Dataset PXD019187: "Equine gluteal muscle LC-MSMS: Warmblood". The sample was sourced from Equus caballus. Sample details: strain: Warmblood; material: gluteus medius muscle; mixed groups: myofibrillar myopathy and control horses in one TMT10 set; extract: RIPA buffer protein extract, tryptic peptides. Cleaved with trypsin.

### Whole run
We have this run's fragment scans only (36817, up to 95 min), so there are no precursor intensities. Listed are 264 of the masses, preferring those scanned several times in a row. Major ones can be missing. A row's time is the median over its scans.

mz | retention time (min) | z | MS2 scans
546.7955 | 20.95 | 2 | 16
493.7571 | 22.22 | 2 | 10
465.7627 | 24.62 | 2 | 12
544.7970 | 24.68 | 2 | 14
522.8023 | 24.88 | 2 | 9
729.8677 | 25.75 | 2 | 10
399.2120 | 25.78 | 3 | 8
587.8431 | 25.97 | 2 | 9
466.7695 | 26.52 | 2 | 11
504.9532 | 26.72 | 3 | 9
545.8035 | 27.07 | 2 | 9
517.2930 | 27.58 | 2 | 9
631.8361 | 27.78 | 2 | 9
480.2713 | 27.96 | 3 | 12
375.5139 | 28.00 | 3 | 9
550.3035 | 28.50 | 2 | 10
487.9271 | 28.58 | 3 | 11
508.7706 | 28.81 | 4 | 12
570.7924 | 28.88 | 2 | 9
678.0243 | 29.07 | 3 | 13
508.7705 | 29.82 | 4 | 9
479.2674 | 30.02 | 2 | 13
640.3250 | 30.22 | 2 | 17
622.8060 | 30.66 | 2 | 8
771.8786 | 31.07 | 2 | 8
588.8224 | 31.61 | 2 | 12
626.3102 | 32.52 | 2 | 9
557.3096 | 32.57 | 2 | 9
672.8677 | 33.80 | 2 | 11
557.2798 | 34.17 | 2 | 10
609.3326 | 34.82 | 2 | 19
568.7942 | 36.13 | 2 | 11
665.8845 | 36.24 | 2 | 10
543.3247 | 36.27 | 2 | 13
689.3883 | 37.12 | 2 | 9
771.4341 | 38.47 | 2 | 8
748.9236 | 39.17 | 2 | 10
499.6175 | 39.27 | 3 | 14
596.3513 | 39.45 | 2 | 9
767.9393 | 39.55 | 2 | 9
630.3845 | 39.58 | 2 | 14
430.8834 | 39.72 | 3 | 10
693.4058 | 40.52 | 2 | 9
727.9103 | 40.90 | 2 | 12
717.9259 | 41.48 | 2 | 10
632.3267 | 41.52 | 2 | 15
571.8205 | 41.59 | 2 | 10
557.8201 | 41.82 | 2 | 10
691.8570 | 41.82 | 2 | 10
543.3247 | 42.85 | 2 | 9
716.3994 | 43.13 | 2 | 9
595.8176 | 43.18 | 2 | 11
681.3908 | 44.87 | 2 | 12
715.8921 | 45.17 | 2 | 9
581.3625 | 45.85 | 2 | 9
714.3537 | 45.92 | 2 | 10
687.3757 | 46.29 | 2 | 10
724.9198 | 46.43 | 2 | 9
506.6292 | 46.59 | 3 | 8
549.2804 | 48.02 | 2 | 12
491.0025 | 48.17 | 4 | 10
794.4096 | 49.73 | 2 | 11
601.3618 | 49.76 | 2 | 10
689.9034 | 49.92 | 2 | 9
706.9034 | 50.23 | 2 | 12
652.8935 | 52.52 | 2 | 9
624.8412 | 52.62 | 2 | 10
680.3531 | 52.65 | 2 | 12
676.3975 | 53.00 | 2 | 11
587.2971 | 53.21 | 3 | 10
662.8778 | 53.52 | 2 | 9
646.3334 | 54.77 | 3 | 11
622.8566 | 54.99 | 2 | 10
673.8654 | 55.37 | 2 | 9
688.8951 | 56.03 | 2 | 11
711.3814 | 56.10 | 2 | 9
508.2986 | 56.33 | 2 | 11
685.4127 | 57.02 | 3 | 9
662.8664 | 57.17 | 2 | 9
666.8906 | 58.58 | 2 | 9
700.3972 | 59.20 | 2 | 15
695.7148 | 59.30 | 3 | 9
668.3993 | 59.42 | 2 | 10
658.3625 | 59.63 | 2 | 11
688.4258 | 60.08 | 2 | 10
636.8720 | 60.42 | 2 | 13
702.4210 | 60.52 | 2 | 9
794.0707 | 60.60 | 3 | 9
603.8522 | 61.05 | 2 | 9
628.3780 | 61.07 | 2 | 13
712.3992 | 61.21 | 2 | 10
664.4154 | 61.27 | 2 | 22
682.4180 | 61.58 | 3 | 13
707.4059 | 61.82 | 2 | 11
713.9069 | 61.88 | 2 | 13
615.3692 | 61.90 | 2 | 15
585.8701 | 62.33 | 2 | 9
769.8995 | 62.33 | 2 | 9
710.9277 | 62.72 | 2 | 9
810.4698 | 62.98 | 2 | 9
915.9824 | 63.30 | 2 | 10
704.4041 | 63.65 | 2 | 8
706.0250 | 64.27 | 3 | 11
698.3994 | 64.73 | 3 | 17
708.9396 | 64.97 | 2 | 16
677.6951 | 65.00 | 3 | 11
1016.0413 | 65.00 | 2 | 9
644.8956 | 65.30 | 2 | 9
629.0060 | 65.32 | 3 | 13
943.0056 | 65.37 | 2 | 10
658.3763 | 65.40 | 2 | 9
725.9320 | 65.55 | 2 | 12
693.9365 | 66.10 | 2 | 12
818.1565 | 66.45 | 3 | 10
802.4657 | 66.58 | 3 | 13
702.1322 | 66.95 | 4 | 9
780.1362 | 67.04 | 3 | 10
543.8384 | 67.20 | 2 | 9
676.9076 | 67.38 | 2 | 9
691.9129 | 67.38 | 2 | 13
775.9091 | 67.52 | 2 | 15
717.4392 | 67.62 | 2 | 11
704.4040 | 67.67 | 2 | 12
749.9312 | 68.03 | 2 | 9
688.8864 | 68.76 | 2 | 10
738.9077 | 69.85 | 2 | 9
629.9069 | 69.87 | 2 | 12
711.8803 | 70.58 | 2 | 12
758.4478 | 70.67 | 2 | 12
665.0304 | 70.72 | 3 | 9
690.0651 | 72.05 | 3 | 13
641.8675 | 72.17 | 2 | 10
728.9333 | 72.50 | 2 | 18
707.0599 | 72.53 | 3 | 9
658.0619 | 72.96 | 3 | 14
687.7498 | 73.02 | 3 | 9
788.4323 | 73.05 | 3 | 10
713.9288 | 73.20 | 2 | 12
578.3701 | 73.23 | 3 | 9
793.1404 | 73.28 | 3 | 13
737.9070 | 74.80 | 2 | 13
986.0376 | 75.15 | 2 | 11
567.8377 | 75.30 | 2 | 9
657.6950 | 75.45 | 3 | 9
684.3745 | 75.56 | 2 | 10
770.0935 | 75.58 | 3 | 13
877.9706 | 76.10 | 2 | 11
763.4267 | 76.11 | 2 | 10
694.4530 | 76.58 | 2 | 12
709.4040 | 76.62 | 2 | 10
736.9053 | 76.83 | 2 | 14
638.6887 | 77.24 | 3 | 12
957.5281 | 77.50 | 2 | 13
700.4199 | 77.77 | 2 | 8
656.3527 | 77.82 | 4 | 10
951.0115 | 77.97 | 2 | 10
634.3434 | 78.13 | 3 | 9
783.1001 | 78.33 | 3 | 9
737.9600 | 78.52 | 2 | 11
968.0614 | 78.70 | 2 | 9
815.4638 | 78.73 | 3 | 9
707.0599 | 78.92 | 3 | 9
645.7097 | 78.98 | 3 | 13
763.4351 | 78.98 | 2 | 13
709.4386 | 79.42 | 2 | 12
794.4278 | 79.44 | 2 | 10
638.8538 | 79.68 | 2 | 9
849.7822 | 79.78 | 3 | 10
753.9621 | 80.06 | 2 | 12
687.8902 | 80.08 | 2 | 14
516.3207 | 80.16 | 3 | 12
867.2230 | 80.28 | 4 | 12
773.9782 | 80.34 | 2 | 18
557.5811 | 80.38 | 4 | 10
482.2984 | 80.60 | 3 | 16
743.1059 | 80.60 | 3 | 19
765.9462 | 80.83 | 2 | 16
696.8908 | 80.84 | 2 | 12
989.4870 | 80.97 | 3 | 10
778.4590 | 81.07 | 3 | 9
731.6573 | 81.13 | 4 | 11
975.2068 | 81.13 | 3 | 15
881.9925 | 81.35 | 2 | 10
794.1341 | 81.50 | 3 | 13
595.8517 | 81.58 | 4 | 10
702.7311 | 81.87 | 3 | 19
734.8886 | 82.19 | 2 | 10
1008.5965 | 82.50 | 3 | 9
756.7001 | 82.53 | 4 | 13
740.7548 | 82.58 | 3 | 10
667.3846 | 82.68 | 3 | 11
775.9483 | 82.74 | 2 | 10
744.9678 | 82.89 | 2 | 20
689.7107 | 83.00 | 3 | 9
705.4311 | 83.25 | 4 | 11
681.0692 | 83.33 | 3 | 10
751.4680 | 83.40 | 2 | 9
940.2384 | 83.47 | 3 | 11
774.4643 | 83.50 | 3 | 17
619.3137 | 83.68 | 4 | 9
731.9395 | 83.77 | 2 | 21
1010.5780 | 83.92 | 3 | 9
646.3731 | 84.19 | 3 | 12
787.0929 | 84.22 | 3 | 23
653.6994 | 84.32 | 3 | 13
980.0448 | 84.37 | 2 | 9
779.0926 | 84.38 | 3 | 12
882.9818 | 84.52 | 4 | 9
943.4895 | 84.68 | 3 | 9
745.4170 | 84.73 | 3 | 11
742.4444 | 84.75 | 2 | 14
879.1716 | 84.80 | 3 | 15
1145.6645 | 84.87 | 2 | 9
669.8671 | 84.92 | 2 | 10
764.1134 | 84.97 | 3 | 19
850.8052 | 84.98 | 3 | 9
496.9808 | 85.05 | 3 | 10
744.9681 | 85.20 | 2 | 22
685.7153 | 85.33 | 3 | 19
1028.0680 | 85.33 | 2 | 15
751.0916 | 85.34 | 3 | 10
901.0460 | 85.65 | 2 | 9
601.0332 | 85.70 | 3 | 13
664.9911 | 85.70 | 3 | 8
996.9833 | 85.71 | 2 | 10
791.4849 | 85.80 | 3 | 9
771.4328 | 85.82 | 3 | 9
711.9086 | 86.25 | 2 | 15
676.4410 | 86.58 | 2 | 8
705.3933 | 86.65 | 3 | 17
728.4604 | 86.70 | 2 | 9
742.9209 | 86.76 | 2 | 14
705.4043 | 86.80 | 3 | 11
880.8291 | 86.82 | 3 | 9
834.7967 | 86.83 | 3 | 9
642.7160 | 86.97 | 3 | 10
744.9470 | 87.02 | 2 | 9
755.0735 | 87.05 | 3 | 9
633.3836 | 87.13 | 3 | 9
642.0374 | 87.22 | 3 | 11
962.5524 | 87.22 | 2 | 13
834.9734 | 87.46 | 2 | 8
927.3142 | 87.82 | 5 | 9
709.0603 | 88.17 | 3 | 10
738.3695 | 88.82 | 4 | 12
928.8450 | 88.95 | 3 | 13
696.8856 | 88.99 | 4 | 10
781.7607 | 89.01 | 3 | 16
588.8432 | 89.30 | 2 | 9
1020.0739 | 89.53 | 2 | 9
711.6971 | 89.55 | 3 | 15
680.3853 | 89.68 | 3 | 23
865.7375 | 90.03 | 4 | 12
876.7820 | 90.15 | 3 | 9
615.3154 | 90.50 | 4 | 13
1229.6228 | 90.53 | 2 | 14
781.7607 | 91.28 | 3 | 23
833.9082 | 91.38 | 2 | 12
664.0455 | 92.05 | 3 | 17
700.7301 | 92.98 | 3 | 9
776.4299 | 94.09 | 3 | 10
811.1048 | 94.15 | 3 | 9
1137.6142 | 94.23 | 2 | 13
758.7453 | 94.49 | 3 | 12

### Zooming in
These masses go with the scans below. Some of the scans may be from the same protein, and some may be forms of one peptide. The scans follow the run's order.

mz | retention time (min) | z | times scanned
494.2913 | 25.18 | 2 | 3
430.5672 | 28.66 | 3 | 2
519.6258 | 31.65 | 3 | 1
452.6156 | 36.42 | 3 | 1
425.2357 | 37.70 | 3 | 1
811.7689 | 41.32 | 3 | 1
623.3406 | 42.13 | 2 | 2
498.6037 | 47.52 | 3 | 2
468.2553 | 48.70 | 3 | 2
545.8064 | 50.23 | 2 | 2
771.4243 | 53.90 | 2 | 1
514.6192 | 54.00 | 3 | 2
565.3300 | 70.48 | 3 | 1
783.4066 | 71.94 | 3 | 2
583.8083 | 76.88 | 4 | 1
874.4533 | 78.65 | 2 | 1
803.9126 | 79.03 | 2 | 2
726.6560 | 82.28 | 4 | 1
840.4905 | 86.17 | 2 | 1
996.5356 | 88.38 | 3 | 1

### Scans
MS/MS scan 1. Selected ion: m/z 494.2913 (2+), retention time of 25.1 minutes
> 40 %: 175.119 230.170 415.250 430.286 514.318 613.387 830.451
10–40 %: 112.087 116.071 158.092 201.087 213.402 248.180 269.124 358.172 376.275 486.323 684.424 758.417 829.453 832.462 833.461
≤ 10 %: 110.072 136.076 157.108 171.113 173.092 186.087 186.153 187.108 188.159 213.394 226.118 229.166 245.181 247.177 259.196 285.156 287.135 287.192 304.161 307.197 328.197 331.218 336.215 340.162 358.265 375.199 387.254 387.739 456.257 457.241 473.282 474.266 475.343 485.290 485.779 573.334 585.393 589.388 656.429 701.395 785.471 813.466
First choice: [TMT6plex]-GQVVAER
Conf.: secure, 99%
Protein: Coronin (CORO6, F7BAP5)
Annotated peaks: 175.119 [y1], 304.161 [y2], 375.199 [y3], 474.266 [y4], 573.334 [y5], 701.395 [y6], 287.192 [b1], 415.250 [b2], 514.318 [b3], 613.387 [b4], 684.424 [b5], 813.466 [b6], 157.108 [y1-H2O], 158.092 [y1-NH3], 287.135 [y2-NH3], 358.172 [y3-NH3], 456.257 [y4-H2O], 457.241 [y4-NH3], 259.196 [a1], 387.254 [a2], 486.323 [a3], 585.393 [a4], 656.429 [a5], 785.471 [a6], 485.290 [precursor-H2O++], 485.779 [precursor-NH3++], 171.113 [internal-VA], 173.092 [internal-AE-CO], 201.087 [internal-AE], 112.087 [immonium R-NH3], 230.170 [whole tag]

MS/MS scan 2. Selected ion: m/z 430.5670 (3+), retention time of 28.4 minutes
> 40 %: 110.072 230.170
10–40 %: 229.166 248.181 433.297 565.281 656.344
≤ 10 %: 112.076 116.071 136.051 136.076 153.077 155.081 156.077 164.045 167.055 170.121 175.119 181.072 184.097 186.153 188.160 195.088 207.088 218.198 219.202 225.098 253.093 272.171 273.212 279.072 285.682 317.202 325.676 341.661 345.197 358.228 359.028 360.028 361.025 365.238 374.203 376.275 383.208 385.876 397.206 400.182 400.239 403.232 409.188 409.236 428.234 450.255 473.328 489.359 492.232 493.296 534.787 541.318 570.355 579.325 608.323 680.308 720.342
First choice: [TMT6plex]-DM[Oxidation]LDHGK[TMT6plex]
Conf.: secure, 99%
Protein: Kelch like family member 40 (KLHL40, A0A9L0R737)
Annotated peaks: 376.275 [y1], 433.297 [y2], 570.355 [y3], 285.682 [y3++], 345.197 [b1], 492.232 [b2], 720.342 [b4], 428.234 [b2-CH4SO], 541.318 [b3-CH4SO], 656.344 [b4-CH4SO], 317.202 [a1], 409.236 [precursor-CH4SO+++], 110.072 [immonium H], 230.170 [whole tag]

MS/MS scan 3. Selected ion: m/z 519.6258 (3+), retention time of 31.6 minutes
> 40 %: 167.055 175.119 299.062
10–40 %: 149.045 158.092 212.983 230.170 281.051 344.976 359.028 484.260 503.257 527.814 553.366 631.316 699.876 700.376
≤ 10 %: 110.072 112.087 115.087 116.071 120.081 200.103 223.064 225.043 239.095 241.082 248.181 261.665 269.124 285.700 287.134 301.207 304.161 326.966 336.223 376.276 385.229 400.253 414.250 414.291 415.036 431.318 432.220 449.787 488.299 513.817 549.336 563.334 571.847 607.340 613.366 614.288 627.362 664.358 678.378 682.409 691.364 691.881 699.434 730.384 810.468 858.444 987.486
First choice: [TMT6plex]-ALREQVQAQER
Conf.: secure, 99%
Protein: Coronin (CORO6, F7BAP5)
Annotated peaks: 175.119 [y1], 304.161 [y2], 432.220 [y3], 503.257 [y4], 631.316 [y5], 730.384 [y6], 858.444 [y7], 987.486 [y8], 301.207 [b1], 414.291 [b2], 285.700 [b3++], 699.434 [b4], 414.250 [b5++], 527.814 [b7++], 563.334 [b8++], 627.362 [b9++], 691.881 [b10++], 158.092 [y1-NH3], 287.134 [y2-NH3], 614.288 [y5-NH3], 553.366 [b3-NH3], 682.409 [b4-NH3], 810.468 [b5-NH3], 112.087 [immonium R-NH3], 230.170 [whole tag]

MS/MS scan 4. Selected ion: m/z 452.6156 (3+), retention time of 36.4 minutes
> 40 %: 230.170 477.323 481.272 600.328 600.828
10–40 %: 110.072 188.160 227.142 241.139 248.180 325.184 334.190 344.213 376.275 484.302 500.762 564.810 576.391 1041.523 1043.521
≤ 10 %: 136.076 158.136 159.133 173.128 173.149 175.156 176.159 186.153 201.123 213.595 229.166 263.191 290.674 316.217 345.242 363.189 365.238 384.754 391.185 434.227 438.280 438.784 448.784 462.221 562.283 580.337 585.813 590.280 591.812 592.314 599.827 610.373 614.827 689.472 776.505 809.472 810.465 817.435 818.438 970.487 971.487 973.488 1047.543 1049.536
First choice: [TMT6plex]-NHVSLVTK[TMT6plex]
Conf.: secure, 99%
Protein: Kelch like family member 40 (KLHL40, A0A9L0R737)
Annotated peaks: 376.275 [y1], 477.323 [y2], 576.391 [y3], 689.472 [y4], 345.242 [y4++], 776.505 [y5], 344.213 [b1], 481.272 [b2], 241.139 [b2++], 580.337 [b3], 290.674 [b3++], 334.190 [b4++], 325.184 [b4-H2O++], 316.217 [a1], 110.072 [immonium H], 230.170 [whole tag]

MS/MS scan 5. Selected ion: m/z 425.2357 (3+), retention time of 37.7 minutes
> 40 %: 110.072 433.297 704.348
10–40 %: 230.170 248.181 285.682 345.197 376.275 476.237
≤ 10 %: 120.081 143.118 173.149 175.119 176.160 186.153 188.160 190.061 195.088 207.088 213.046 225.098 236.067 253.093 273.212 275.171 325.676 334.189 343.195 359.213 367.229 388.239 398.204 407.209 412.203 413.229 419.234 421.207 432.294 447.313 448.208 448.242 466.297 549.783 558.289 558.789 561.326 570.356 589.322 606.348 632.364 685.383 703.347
Relative to scan 2, this peptide measures about 15.99 Da lighter. Recurring here: that scan's b1, y1, y2, y3 and y3++. Shifted by that mass: scan 2's b2 to 476.237, b4 to 704.348.
First choice: [TMT6plex]-DMLDHGK[TMT6plex]
Conf.: secure, 99%
Protein: Kelch like family member 40 (KLHL40, A0A9L0R737)
Annotated peaks: 376.275 [y1], 433.297 [y2], 570.356 [y3], 285.682 [y3++], 685.383 [y4], 343.195 [y4++], 345.197 [b1], 476.237 [b2], 589.322 [b3], 704.348 [b4], 421.207 [b5++], 334.189 [y4-H2O++], 412.203 [b5-H2O++], 448.242 [a2], 561.326 [a3], 419.234 [precursor-H2O+++], 195.088 [internal-HG], 225.098 [internal-DH-CO], 253.093 [internal-DH], 110.072 [immonium H], 230.170 [whole tag]

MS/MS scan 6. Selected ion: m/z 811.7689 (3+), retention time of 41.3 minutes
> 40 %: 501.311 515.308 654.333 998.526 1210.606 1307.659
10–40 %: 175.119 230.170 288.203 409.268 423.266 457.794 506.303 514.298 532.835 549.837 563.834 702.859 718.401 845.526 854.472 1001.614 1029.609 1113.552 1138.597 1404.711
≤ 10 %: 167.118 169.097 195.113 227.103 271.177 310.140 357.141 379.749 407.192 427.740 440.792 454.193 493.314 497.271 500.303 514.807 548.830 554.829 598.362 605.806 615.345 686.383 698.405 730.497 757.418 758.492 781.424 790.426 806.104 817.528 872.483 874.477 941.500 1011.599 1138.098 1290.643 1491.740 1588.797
First choice: [TMT6plex]-GNK[TMT6plex]SPSPPPDGSPAATPEIR
Conf.: secure, 99%
Protein: Bridging integrator 1 (BIN1, A0A3Q2IC97)
Annotated peaks: 175.119 [y1], 288.203 [y2], 514.298 [y4], 615.345 [y5], 686.383 [y6], 757.418 [y7], 854.472 [y8], 427.740 [y8++], 941.500 [y9], 998.526 [y10], 1113.552 [y11], 1210.606 [y12], 605.806 [y12++], 1307.659 [y13], 654.333 [y13++], 1404.711 [y14], 702.859 [y14++], 1491.740 [y15], 1588.797 [y16], 758.492 [b3], 379.749 [b3++], 845.526 [b4], 423.266 [b4++], 1029.609 [b6], 515.308 [b6++], 563.834 [b7++], 718.401 [b10++], 790.426 [b12++], 874.477 [b14++], 271.177 [y2-NH3], 497.271 [y4-NH3], 1290.643 [y13-NH3], 1011.599 [b6-H2O], 506.303 [b6-H2O++], 554.829 [b7-H2O++], 781.424 [b12-H2O++], 730.497 [a3], 817.528 [a4], 1001.614 [a6], 806.104 [precursor-NH3+++], 167.118 [internal-PP-CO], 169.097 [internal-PA], 195.113 [internal-PP], 227.103 [internal-PE], 310.140 [internal-PPD], 357.141 [internal-PDGS], 407.192 [internal-PPPD], 454.193 [internal-PPDGS], 230.170 [whole tag]

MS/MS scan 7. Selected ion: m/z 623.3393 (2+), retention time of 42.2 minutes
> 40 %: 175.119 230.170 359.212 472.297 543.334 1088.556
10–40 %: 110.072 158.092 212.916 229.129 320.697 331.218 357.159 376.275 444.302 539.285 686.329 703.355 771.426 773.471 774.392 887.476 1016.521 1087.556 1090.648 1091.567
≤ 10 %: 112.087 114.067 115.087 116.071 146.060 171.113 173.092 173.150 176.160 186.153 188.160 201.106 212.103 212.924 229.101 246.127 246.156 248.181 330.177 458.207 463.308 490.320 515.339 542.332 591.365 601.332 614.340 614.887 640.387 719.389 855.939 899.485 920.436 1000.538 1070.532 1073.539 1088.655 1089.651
First choice: [TMT6plex]-ELAPMQTAR
Conf.: secure, 99%
Protein: Kelch like family member 40 (KLHL40, A0A9L0R737)
Annotated peaks: 175.119 [y1], 246.156 [y2], 703.355 [y6], 774.392 [y7], 887.476 [y8], 359.212 [b1], 472.297 [b2], 543.334 [b3], 640.387 [b4], 771.426 [b5], 899.485 [b6], 1000.538 [b7], 158.092 [y1-NH3], 229.129 [y2-NH3], 330.177 [y3-NH3], 686.329 [y6-NH3], 331.218 [a1], 444.302 [a2], 515.339 [a3], 614.340 [precursor-H2O++], 173.092 [internal-TA], 201.106 [internal-PM-CO], 229.101 [internal-PM], 357.159 [internal-PMQ], 458.207 [internal-PMQT], 112.087 [immonium R-NH3], 230.170 [whole tag]

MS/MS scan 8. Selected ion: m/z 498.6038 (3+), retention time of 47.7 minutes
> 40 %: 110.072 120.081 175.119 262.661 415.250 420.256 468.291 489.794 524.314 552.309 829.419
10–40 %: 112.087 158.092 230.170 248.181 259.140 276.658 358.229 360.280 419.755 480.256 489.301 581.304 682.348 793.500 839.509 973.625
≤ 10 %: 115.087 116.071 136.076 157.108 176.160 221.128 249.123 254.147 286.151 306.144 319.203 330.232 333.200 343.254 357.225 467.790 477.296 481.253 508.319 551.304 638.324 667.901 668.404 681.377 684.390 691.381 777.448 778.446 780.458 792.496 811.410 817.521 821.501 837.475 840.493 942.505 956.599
First choice: [TMT6plex]-QGHIFTTGFTR
Conf.: secure, 99%
Protein: Coronin (CORO6, F7BAP5)
Annotated peaks: 175.119 [y1], 480.256 [y4], 581.304 [y5], 682.348 [y6], 829.419 [y7], 942.505 [y8], 358.229 [b1], 415.250 [b2], 552.309 [b3], 276.658 [b3++], 333.200 [b4++], 157.108 [y1-H2O], 158.092 [y1-NH3], 259.140 [y2-NH3], 811.410 [y7-H2O], 330.232 [a1], 524.314 [a3], 221.128 [internal-FT-CO], 249.123 [internal-FT], 306.144 [internal-TGF], 110.072 [immonium H], 112.087 [immonium R-NH3], 120.081 [immonium F], 230.170 [whole tag], 481.253 [y4 13C]

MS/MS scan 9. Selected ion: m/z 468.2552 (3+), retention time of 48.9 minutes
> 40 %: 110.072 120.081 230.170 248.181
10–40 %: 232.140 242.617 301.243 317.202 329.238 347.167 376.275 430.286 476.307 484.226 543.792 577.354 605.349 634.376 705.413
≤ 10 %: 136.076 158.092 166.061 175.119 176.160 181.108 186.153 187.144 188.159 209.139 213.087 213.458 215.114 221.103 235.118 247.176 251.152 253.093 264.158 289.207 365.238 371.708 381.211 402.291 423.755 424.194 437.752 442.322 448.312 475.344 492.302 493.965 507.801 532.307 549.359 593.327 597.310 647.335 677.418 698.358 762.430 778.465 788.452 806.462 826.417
First choice: [TMT6plex]-SLFGATIHDGR
Conf.: secure, 99%
Protein: Kelch like family member 40 (KLHL40, A0A9L0R737)
Annotated peaks: 175.119 [y1], 232.140 [y2], 347.167 [y3], 484.226 [y4], 242.617 [y4++], 597.310 [y5], 698.358 [y6], 826.417 [y8], 543.792 [y10++], 317.202 [b1], 430.286 [b2], 577.354 [b3], 634.376 [b4], 705.413 [b5], 806.462 [b6], 158.092 [y1-NH3], 215.114 [y2-NH3], 788.452 [b6-H2O], 289.207 [a1], 402.291 [a2], 549.359 [a3], 677.418 [a5], 778.465 [a6], 251.152 [internal-IH], 253.093 [internal-HD], 110.072 [immonium H], 120.081 [immonium F], 230.170 [whole tag]

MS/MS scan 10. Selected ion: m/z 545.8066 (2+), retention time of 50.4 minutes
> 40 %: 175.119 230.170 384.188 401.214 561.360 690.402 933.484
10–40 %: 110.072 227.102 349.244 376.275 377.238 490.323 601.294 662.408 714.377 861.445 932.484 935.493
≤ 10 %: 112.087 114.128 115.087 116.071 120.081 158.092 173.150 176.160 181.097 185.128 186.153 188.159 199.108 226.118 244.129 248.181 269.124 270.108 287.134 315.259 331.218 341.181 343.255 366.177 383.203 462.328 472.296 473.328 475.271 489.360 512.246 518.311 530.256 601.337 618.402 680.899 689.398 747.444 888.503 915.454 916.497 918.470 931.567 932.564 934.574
First choice: [TMT6plex]-FLAEPER
Conf.: secure, 99%
Protein: Kelch like family member 40 (KLHL40, A0A9L0R737)
Annotated peaks: 175.119 [y1], 401.214 [y3], 530.256 [y4], 601.294 [y5], 714.377 [y6], 377.238 [b1], 490.323 [b2], 561.360 [b3], 690.402 [b4], 916.497 [b6], 158.092 [y1-NH3], 287.134 [y2-NH3], 383.203 [y3-H2O], 384.188 [y3-NH3], 512.246 [y4-H2O], 349.244 [a1], 462.328 [a2], 662.408 [a4], 888.503 [a6], 185.128 [internal-LA], 199.108 [internal-EP-CO], 227.102 [internal-EP], 112.087 [immonium R-NH3], 120.081 [immonium F], 230.170 [whole tag]

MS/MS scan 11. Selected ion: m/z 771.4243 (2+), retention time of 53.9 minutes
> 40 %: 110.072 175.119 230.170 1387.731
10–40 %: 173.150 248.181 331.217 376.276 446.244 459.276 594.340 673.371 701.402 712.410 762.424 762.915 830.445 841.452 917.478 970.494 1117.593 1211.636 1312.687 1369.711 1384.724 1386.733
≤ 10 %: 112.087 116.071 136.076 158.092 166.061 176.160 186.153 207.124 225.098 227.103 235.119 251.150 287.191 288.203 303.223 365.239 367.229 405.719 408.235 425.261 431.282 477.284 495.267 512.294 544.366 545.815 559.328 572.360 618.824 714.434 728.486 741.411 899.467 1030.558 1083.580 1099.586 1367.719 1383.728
First choice: [TMT6plex]-TQLEESISHLR
Conf.: secure, 99%
Protein: MICOS complex subunit (APOO, A0A9L0SNQ2)
Annotated peaks: 175.119 [y1], 288.203 [y2], 425.261 [y3], 512.294 [y4], 712.410 [y6], 841.452 [y7], 970.494 [y8], 1083.580 [y9], 1211.636 [y10], 331.217 [b1], 459.276 [b2], 572.360 [b3], 701.402 [b4], 830.445 [b5], 917.478 [b6], 1030.558 [b7], 1117.593 [b8], 158.092 [y1-NH3], 408.235 [y3-NH3], 495.267 [y4-NH3], 899.467 [b6-H2O], 1099.586 [b8-H2O], 618.824 [b9-H2O++], 303.223 [a1], 431.282 [a2], 544.366 [a3], 762.424 [precursor-H2O++], 762.915 [precursor-NH3++], 225.098 [internal-SH], 251.150 [internal-HL], 110.072 [immonium H], 112.087 [immonium R-NH3], 230.170 [whole tag]

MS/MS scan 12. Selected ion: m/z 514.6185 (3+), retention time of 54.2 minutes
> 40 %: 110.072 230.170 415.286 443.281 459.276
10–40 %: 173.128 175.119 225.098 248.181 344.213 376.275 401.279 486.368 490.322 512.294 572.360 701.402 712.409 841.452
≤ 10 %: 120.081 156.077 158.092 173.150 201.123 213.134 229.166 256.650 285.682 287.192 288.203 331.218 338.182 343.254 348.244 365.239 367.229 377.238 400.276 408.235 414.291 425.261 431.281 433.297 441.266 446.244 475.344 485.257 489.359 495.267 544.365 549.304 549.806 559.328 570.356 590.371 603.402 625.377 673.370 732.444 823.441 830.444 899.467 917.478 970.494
Same neutral mass as scan 11, in a different charge state and at about the same time. Recurring here: scan 11's b6, y1, y2, y3, y4, y6, y7 and y8.
First choice: [TMT6plex]-TQLEESISHLR
Conf.: secure, 99%
Protein: MICOS complex subunit (APOO, A0A9L0SNQ2)
Annotated peaks: 175.119 [y1], 288.203 [y2], 425.261 [y3], 213.134 [y3++], 512.294 [y4], 256.650 [y4++], 625.377 [y5], 712.409 [y6], 841.452 [y7], 970.494 [y8], 331.218 [b1], 459.276 [b2], 572.360 [b3], 701.402 [b4], 830.444 [b5], 917.478 [b6], 158.092 [y1-NH3], 408.235 [y3-NH3], 495.267 [y4-NH3], 823.441 [y7-H2O], 441.266 [b2-H2O], 899.467 [b6-H2O], 431.281 [a2], 544.365 [a3], 173.128 [internal-SI-CO], 201.123 [internal-SI], 225.098 [internal-SH], 338.182 [internal-ISH], 110.072 [immonium H], 230.170 [whole tag]

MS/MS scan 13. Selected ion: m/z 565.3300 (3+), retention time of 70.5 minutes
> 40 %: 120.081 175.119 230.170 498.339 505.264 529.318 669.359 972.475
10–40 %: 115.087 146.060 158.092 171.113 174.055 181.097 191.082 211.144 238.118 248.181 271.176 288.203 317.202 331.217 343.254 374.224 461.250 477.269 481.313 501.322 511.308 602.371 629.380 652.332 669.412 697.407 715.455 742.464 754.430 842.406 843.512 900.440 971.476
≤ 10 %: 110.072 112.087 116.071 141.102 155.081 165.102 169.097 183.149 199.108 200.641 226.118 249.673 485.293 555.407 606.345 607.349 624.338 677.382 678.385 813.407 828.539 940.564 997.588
First choice: [TMT6plex]-TPTPAGPTIMPLIR
Conf.: secure, 99%
Protein: KH domain-containing RNA-binding protein QKI (QKI, A0A3Q2HQU3)
Annotated peaks: 175.119 [y1], 288.203 [y2], 498.339 [y4], 249.673 [y4++], 629.380 [y5], 742.464 [y6], 843.512 [y7], 940.564 [y8], 997.588 [y9], 331.217 [b1], 529.318 [b3], 697.407 [b5], 754.430 [b6], 158.092 [y1-NH3], 271.176 [y2-NH3], 481.313 [y4-NH3], 511.308 [b3-H2O], 501.322 [a3], 669.412 [a5], 226.118 [internal-PAG], 112.087 [immonium R-NH3], 230.170 [whole tag]

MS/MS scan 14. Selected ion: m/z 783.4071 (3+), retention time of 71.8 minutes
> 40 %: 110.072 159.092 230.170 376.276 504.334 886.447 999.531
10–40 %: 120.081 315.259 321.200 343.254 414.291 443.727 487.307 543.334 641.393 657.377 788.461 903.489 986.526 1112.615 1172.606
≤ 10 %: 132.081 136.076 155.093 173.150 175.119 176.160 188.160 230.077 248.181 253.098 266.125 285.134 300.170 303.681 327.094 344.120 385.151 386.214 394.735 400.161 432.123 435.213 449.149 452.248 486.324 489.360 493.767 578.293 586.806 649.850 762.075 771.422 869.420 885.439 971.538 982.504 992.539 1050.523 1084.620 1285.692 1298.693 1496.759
First choice: [TMT6plex]-IAENNDLLWM[Oxidation]DFHQK[TMT6plex]
Conf.: secure, 99%
Protein: Bridging integrator 1 (BIN1, A0A3Q2IC97)
Annotated peaks: 376.276 [y1], 504.334 [y2], 641.393 [y3], 321.200 [y3++], 788.461 [y4], 394.735 [y4++], 903.489 [y5], 452.248 [y5++], 1050.523 [y6], 343.254 [b1], 414.291 [b2], 543.334 [b3], 657.377 [b4], 771.422 [b5], 886.447 [b6], 999.531 [b7], 1112.615 [b8], 1298.693 [b9], 486.324 [y2-H2O], 487.307 [y2-NH3], 986.526 [y6-CH4SO], 1172.606 [y7-CH4SO], 1285.692 [y8-CH4SO], 869.420 [b6-NH3], 982.504 [b7-NH3], 1496.759 [b11-CH4SO], 315.259 [a1], 971.538 [a7], 1084.620 [a8], 762.075 [precursor-CH4SO+++], 230.077 [internal-ND], 266.125 [internal-HQ], 285.134 [internal-FH], 300.170 [internal-LW], 344.120 [internal-NND], 400.161 [internal-DFH], 449.149 [internal-WM[Oxidation]D], 110.072 [immonium H], 120.081 [immonium F], 159.092 [immonium W], 230.170 [whole tag]

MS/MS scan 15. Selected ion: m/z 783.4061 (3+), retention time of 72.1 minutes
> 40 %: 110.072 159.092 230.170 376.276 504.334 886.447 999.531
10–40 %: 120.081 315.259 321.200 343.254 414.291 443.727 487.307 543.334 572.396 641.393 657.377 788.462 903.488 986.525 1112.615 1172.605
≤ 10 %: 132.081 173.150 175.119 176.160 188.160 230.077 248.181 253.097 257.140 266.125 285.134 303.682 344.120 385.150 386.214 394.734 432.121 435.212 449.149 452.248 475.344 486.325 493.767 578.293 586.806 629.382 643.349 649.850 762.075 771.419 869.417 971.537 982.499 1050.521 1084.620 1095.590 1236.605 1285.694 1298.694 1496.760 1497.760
The same precursor as scan 14 and at about the same time. Recurring here: scan 14's y2, y3, y3++, y4, y4++, y5, y5++ and y6.
First choice: [TMT6plex]-IAENNDLLWM[Oxidation]DFHQK[TMT6plex]
Conf.: secure, 99%
Protein: Bridging integrator 1 (BIN1, A0A3Q2IC97)
Annotated peaks: 376.276 [y1], 504.334 [y2], 641.393 [y3], 321.200 [y3++], 788.462 [y4], 394.734 [y4++], 903.488 [y5], 452.248 [y5++], 1050.521 [y6], 1236.605 [y7], 343.254 [b1], 414.291 [b2], 543.334 [b3], 657.377 [b4], 771.419 [b5], 886.447 [b6], 999.531 [b7], 1112.615 [b8], 1298.694 [b9], 486.325 [y2-H2O], 487.307 [y2-NH3], 986.525 [y6-CH4SO], 1172.605 [y7-CH4SO], 1285.694 [y8-CH4SO], 869.417 [b6-NH3], 982.499 [b7-NH3], 1095.590 [b8-NH3], 1496.760 [b11-CH4SO], 315.259 [a1], 629.382 [a4], 971.537 [a7], 1084.620 [a8], 762.075 [precursor-CH4SO+++], 230.077 [internal-ND], 257.140 [internal-FH-CO], 266.125 [internal-HQ], 285.134 [internal-FH], 344.120 [internal-NND], 449.149 [internal-WM[Oxidation]D], 110.072 [immonium H], 120.081 [immonium F], 159.092 [immonium W], 230.170 [whole tag], 1497.760 [b11-CH4SO 13C]

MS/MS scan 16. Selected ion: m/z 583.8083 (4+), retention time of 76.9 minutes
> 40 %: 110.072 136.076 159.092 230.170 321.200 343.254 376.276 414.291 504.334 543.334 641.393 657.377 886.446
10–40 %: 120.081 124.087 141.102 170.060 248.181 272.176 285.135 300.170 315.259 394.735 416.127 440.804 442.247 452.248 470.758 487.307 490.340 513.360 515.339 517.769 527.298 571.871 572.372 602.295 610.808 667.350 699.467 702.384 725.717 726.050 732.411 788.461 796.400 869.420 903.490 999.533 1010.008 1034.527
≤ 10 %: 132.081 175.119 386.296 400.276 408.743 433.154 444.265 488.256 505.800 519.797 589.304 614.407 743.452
Against scan 15, the neutral mass is about 15.99 Da lighter. The peaks in common include that scan's y1, y2, y3, y3++, y4, y4++, y5 and y5++. Shifted by that mass: that scan's y6 to 1034.527.
First choice: [TMT6plex]-IAENNDLLWMDFHQK[TMT6plex]
Conf.: secure, 99%
Protein: Bridging integrator 1 (BIN1, A0A3Q2IC97)
Annotated peaks: 376.276 [y1], 504.334 [y2], 641.393 [y3], 321.200 [y3++], 788.461 [y4], 394.735 [y4++], 903.490 [y5], 452.248 [y5++], 1034.527 [y6], 517.769 [y6++], 610.808 [y7++], 667.350 [y8++], 343.254 [b1], 414.291 [b2], 543.334 [b3], 657.377 [b4], 886.446 [b6], 999.533 [b7], 487.307 [y2-NH3], 602.295 [y7-NH3++], 869.420 [b6-NH3], 315.259 [a1], 386.296 [a2], 515.339 [a3], 272.176 [internal-LW-CO], 285.135 [internal-FH], 300.170 [internal-LW], 433.154 [internal-WMD], 110.072 [immonium H], 120.081 [immonium F], 159.092 [immonium W], 230.170 [whole tag]

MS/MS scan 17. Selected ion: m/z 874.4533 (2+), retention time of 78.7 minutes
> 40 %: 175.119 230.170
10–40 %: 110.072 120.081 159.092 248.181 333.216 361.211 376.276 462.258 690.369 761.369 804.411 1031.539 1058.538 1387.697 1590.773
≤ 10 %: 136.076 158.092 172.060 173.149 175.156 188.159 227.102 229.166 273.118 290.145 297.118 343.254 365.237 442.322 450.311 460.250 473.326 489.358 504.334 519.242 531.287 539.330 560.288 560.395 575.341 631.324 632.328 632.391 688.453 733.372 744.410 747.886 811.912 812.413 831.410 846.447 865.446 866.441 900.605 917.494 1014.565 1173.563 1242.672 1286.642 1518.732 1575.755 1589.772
First choice: [TMT6plex]-MTLDNINWAAVDR
Conf.: secure, 99%
Protein: Coenzyme Q7, hydroxylase (COQ7, F6YA13)
Annotated peaks: 175.119 [y1], 290.145 [y2], 460.250 [y4], 531.287 [y5], 831.410 [y7], 1058.538 [y9], 1173.563 [y10], 1286.642 [y11], 1387.697 [y12], 361.211 [b1], 462.258 [b2], 575.341 [b3], 690.369 [b4], 804.411 [b5], 917.494 [b6], 1031.539 [b7], 158.092 [y1-NH3], 273.118 [y2-NH3], 333.216 [a1], 865.446 [precursor-H2O++], 159.092 [immonium W], 230.170 [whole tag]
Probable second peptide in the scan: [TMT6plex]-IVITGDADIDHDQVLVQAIK[TMT6plex] (3+, m/z 874.50): 376.276 [y1], 442.322 [b2], 489.358 [y2], 560.395 [y3], 688.453 [y4], 900.605 [y6], 1014.565 [b8], 1242.672 [b10]

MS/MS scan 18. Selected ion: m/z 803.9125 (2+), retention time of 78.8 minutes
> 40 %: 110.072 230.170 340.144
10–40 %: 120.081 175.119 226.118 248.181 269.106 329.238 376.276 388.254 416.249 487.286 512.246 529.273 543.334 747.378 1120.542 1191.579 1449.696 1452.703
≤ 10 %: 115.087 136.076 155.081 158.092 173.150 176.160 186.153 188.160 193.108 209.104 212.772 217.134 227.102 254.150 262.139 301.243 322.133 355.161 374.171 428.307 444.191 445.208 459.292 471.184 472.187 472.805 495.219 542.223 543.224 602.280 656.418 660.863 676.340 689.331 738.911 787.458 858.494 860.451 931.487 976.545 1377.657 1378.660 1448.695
First choice: [TMT6plex]-WAPFEAFPQER
Conf.: secure, 99%
Protein: Kelch like family member 40 (KLHL40, A0A9L0R737)
Annotated peaks: 175.119 [y1], 529.273 [y4], 676.340 [y5], 747.378 [y6], 512.246 [y8++], 1120.542 [y9], 1191.579 [y10], 416.249 [b1], 487.286 [b2], 860.451 [b5], 931.487 [b6], 158.092 [y1-NH3], 388.254 [a1], 459.292 [a2], 355.161 [internal-PQE], 374.171 [internal-PFE], 445.208 [internal-APFE], 495.219 [internal-FEAF], 689.331 [internal-PFEAFP], 120.081 [immonium F], 230.170 [whole tag]

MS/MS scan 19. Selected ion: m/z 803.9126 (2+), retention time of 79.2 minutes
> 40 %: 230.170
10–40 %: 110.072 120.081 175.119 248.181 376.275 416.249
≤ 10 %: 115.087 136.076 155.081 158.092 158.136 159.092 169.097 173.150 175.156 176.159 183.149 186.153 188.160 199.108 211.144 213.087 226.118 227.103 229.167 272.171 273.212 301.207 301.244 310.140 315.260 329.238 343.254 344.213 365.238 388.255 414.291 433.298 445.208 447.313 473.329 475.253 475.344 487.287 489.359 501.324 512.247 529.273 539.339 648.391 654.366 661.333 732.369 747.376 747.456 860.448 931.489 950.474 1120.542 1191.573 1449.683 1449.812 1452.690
Same precursor as scan 18 and at about the same time. Recurring here: that scan's b5, b6, y1, y4, y6, y8++, y9 and y10.
First choice: [TMT6plex]-WAPFEAFPQER
Conf.: secure, 99%
Protein: Kelch like family member 40 (KLHL40, A0A9L0R737)
Annotated peaks: 175.119 [y1], 529.273 [y4], 747.376 [y6], 512.247 [y8++], 1120.542 [y9], 1191.573 [y10], 416.249 [b1], 487.287 [b2], 860.448 [b5], 931.489 [b6], 158.092 [y1-NH3], 388.255 [a1], 445.208 [internal-APFE], 120.081 [immonium F], 159.092 [immonium W], 230.170 [whole tag]

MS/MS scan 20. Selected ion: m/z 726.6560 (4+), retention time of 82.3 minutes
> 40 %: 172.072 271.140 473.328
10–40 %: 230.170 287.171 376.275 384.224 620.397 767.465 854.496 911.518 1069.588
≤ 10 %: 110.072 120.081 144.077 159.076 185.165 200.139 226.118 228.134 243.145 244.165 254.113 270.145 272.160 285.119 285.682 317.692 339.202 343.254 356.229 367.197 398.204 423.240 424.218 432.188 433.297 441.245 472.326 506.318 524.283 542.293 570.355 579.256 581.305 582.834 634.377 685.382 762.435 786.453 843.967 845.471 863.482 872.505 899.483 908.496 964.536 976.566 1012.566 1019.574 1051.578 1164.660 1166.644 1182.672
Compared with scan 5, the neutral mass is about 1629.91 Da heavier. Shared peaks include scan 5's y1, y2, y3, y3++ and y4.
First choice: [TMT6plex]-LYQQTLLQDGLK[TMT6plex]DMLDHGK[TMT6plex]
Conf.: secure, 99%
Protein: Kelch like family member 40 (KLHL40, A0A9L0R737)
Annotated peaks: 376.275 [y1], 433.297 [y2], 570.355 [y3], 285.682 [y3++], 685.382 [y4], 786.453 [y10++], 843.967 [y11++], 964.536 [y13++], 343.254 [b1], 506.318 [b2], 634.377 [b3], 762.435 [b4], 863.482 [b5], 976.566 [b6], 899.483 [y12-NH3++], 1012.566 [y14-NH3++], 845.471 [b5-H2O], 110.072 [immonium H], 230.170 [whole tag]

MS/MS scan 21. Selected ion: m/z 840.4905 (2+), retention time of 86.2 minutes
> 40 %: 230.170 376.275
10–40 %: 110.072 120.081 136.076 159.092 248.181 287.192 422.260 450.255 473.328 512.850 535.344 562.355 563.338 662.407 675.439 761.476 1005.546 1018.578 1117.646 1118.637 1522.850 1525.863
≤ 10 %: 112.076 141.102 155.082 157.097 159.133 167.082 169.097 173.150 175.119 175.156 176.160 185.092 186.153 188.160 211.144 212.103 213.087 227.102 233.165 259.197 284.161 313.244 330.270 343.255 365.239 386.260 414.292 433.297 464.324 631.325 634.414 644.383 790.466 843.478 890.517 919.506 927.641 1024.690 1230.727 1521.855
First choice: [TMT6plex]-GYIVVEDLWK[TMT6plex]
Conf.: secure, 99%
Protein: MICOS complex subunit (APOO, A0A9L0SNQ2)
Annotated peaks: 376.275 [y1], 562.355 [y2], 675.439 [y3], 790.466 [y4], 919.506 [y5], 1018.578 [y6], 1117.646 [y7], 1230.727 [y8], 287.192 [b1], 450.255 [b2], 563.338 [b3], 662.407 [b4], 761.476 [b5], 890.517 [b6], 1005.546 [b7], 1118.637 [b8], 259.197 [a1], 422.260 [a2], 535.344 [a3], 634.414 [a4], 136.076 [immonium Y], 159.092 [immonium W], 230.170 [whole tag]

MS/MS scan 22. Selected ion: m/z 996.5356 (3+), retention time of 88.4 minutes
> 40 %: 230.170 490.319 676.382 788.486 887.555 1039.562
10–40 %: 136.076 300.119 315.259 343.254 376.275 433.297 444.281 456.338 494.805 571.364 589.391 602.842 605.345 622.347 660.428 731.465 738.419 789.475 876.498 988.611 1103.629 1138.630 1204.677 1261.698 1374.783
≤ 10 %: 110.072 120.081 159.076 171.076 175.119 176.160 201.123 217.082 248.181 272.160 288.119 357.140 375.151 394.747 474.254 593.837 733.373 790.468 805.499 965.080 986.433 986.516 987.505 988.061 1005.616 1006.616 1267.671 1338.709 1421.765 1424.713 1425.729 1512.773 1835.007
First choice: [TMT6plex]-IFVAAGVTDTGLTSSAEVYSIADNK[TMT6plex]
Conf.: secure, 99%
Protein: Kelch like family member 40 (KLHL40, A0A9L0R737)
Annotated peaks: 376.275 [y1], 605.345 [y3], 676.382 [y4], 876.498 [y6], 1039.562 [y7], 1138.630 [y8], 1267.671 [y9], 1338.709 [y10], 1425.729 [y11], 1512.773 [y12], 343.254 [b1], 490.319 [b2], 589.391 [b3], 660.428 [b4], 731.465 [b5], 788.486 [b6], 887.555 [b7], 988.611 [b8], 1103.629 [b9], 1204.677 [b10], 1261.698 [b11], 1374.783 [b12], 315.259 [a1], 159.076 [internal-TG], 201.123 [internal-VT], 217.082 [internal-TD], 272.160 [internal-TGL], 288.119 [internal-SAE], 375.151 [internal-TDTG], 120.081 [immonium F], 136.076 [immonium Y], 230.170 [whole tag]
Probable second peptide in the scan: [TMT6plex]-LLDNWDSLGTTLGK[TMT6plex] (2+, m/z 996.06): 433.297 [y2], 456.338 [b2], 571.364 [b3], 805.499 [y6], 986.516 [b6], 1005.616 [y8]

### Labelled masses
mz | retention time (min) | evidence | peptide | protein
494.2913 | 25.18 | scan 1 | [TMT6plex]-GQVVAER | CORO6
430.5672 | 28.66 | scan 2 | [TMT6plex]-DM[Oxidation]LDHGK[TMT6plex] | KLHL40
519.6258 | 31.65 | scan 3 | [TMT6plex]-ALREQVQAQER | CORO6
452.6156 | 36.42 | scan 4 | [TMT6plex]-NHVSLVTK[TMT6plex] | KLHL40
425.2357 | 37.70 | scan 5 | [TMT6plex]-DMLDHGK[TMT6plex] | KLHL40
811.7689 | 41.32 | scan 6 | [TMT6plex]-GNK[TMT6plex]SPSPPPDGSPAATPEIR | BIN1
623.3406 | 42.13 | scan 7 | [TMT6plex]-ELAPMQTAR | KLHL40
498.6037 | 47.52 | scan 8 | [TMT6plex]-QGHIFTTGFTR | CORO6
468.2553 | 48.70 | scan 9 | [TMT6plex]-SLFGATIHDGR | KLHL40
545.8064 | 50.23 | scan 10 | [TMT6plex]-FLAEPER | KLHL40
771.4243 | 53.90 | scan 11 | [TMT6plex]-TQLEESISHLR | APOO
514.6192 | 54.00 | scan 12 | [TMT6plex]-TQLEESISHLR | APOO
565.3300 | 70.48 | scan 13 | [TMT6plex]-TPTPAGPTIMPLIR | QKI
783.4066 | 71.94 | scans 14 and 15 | [TMT6plex]-IAENNDLLWM[Oxidation]DFHQK[TMT6plex] | BIN1
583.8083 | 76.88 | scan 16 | [TMT6plex]-IAENNDLLWMDFHQK[TMT6plex] | BIN1
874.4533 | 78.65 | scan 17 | [TMT6plex]-MTLDNINWAAVDR | COQ7
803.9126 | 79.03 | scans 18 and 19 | [TMT6plex]-WAPFEAFPQER | KLHL40
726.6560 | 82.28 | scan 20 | [TMT6plex]-LYQQTLLQDGLK[TMT6plex]DMLDHGK[TMT6plex] | KLHL40
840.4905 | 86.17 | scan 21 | [TMT6plex]-GYIVVEDLWK[TMT6plex] | APOO
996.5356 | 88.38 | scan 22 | [TMT6plex]-IFVAAGVTDTGLTSSAEVYSIADNK[TMT6plex] | KLHL40

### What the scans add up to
- Scans 1, 3 and 8: 3 peptides of Coronin (CORO6, F7BAP5). These scans cover residues 207-213, 270-280 and 484-494 of its 511 residues.
- Scans 2, 4, 5, 7, 9, 10, 18, 19, 20 and 22: 8 peptides of Kelch like family member 40 (KLHL40, A0A9L0R737). These scans cover residues 47-65, 96-102, 385-392 and 527-582 of its 656 residues.
- Scans 6, 14, 15 and 16: 2 peptides of Bridging integrator 1 (BIN1, A0A3Q2IC97). These scans cover residues 107-121 and 281-300 of its 459 residues.
- Scans 11, 12 and 21: 2 peptides of MICOS complex subunit (APOO, A0A9L0SNQ2). These scans cover residues 101-111 and 216-225 of its 241 residues.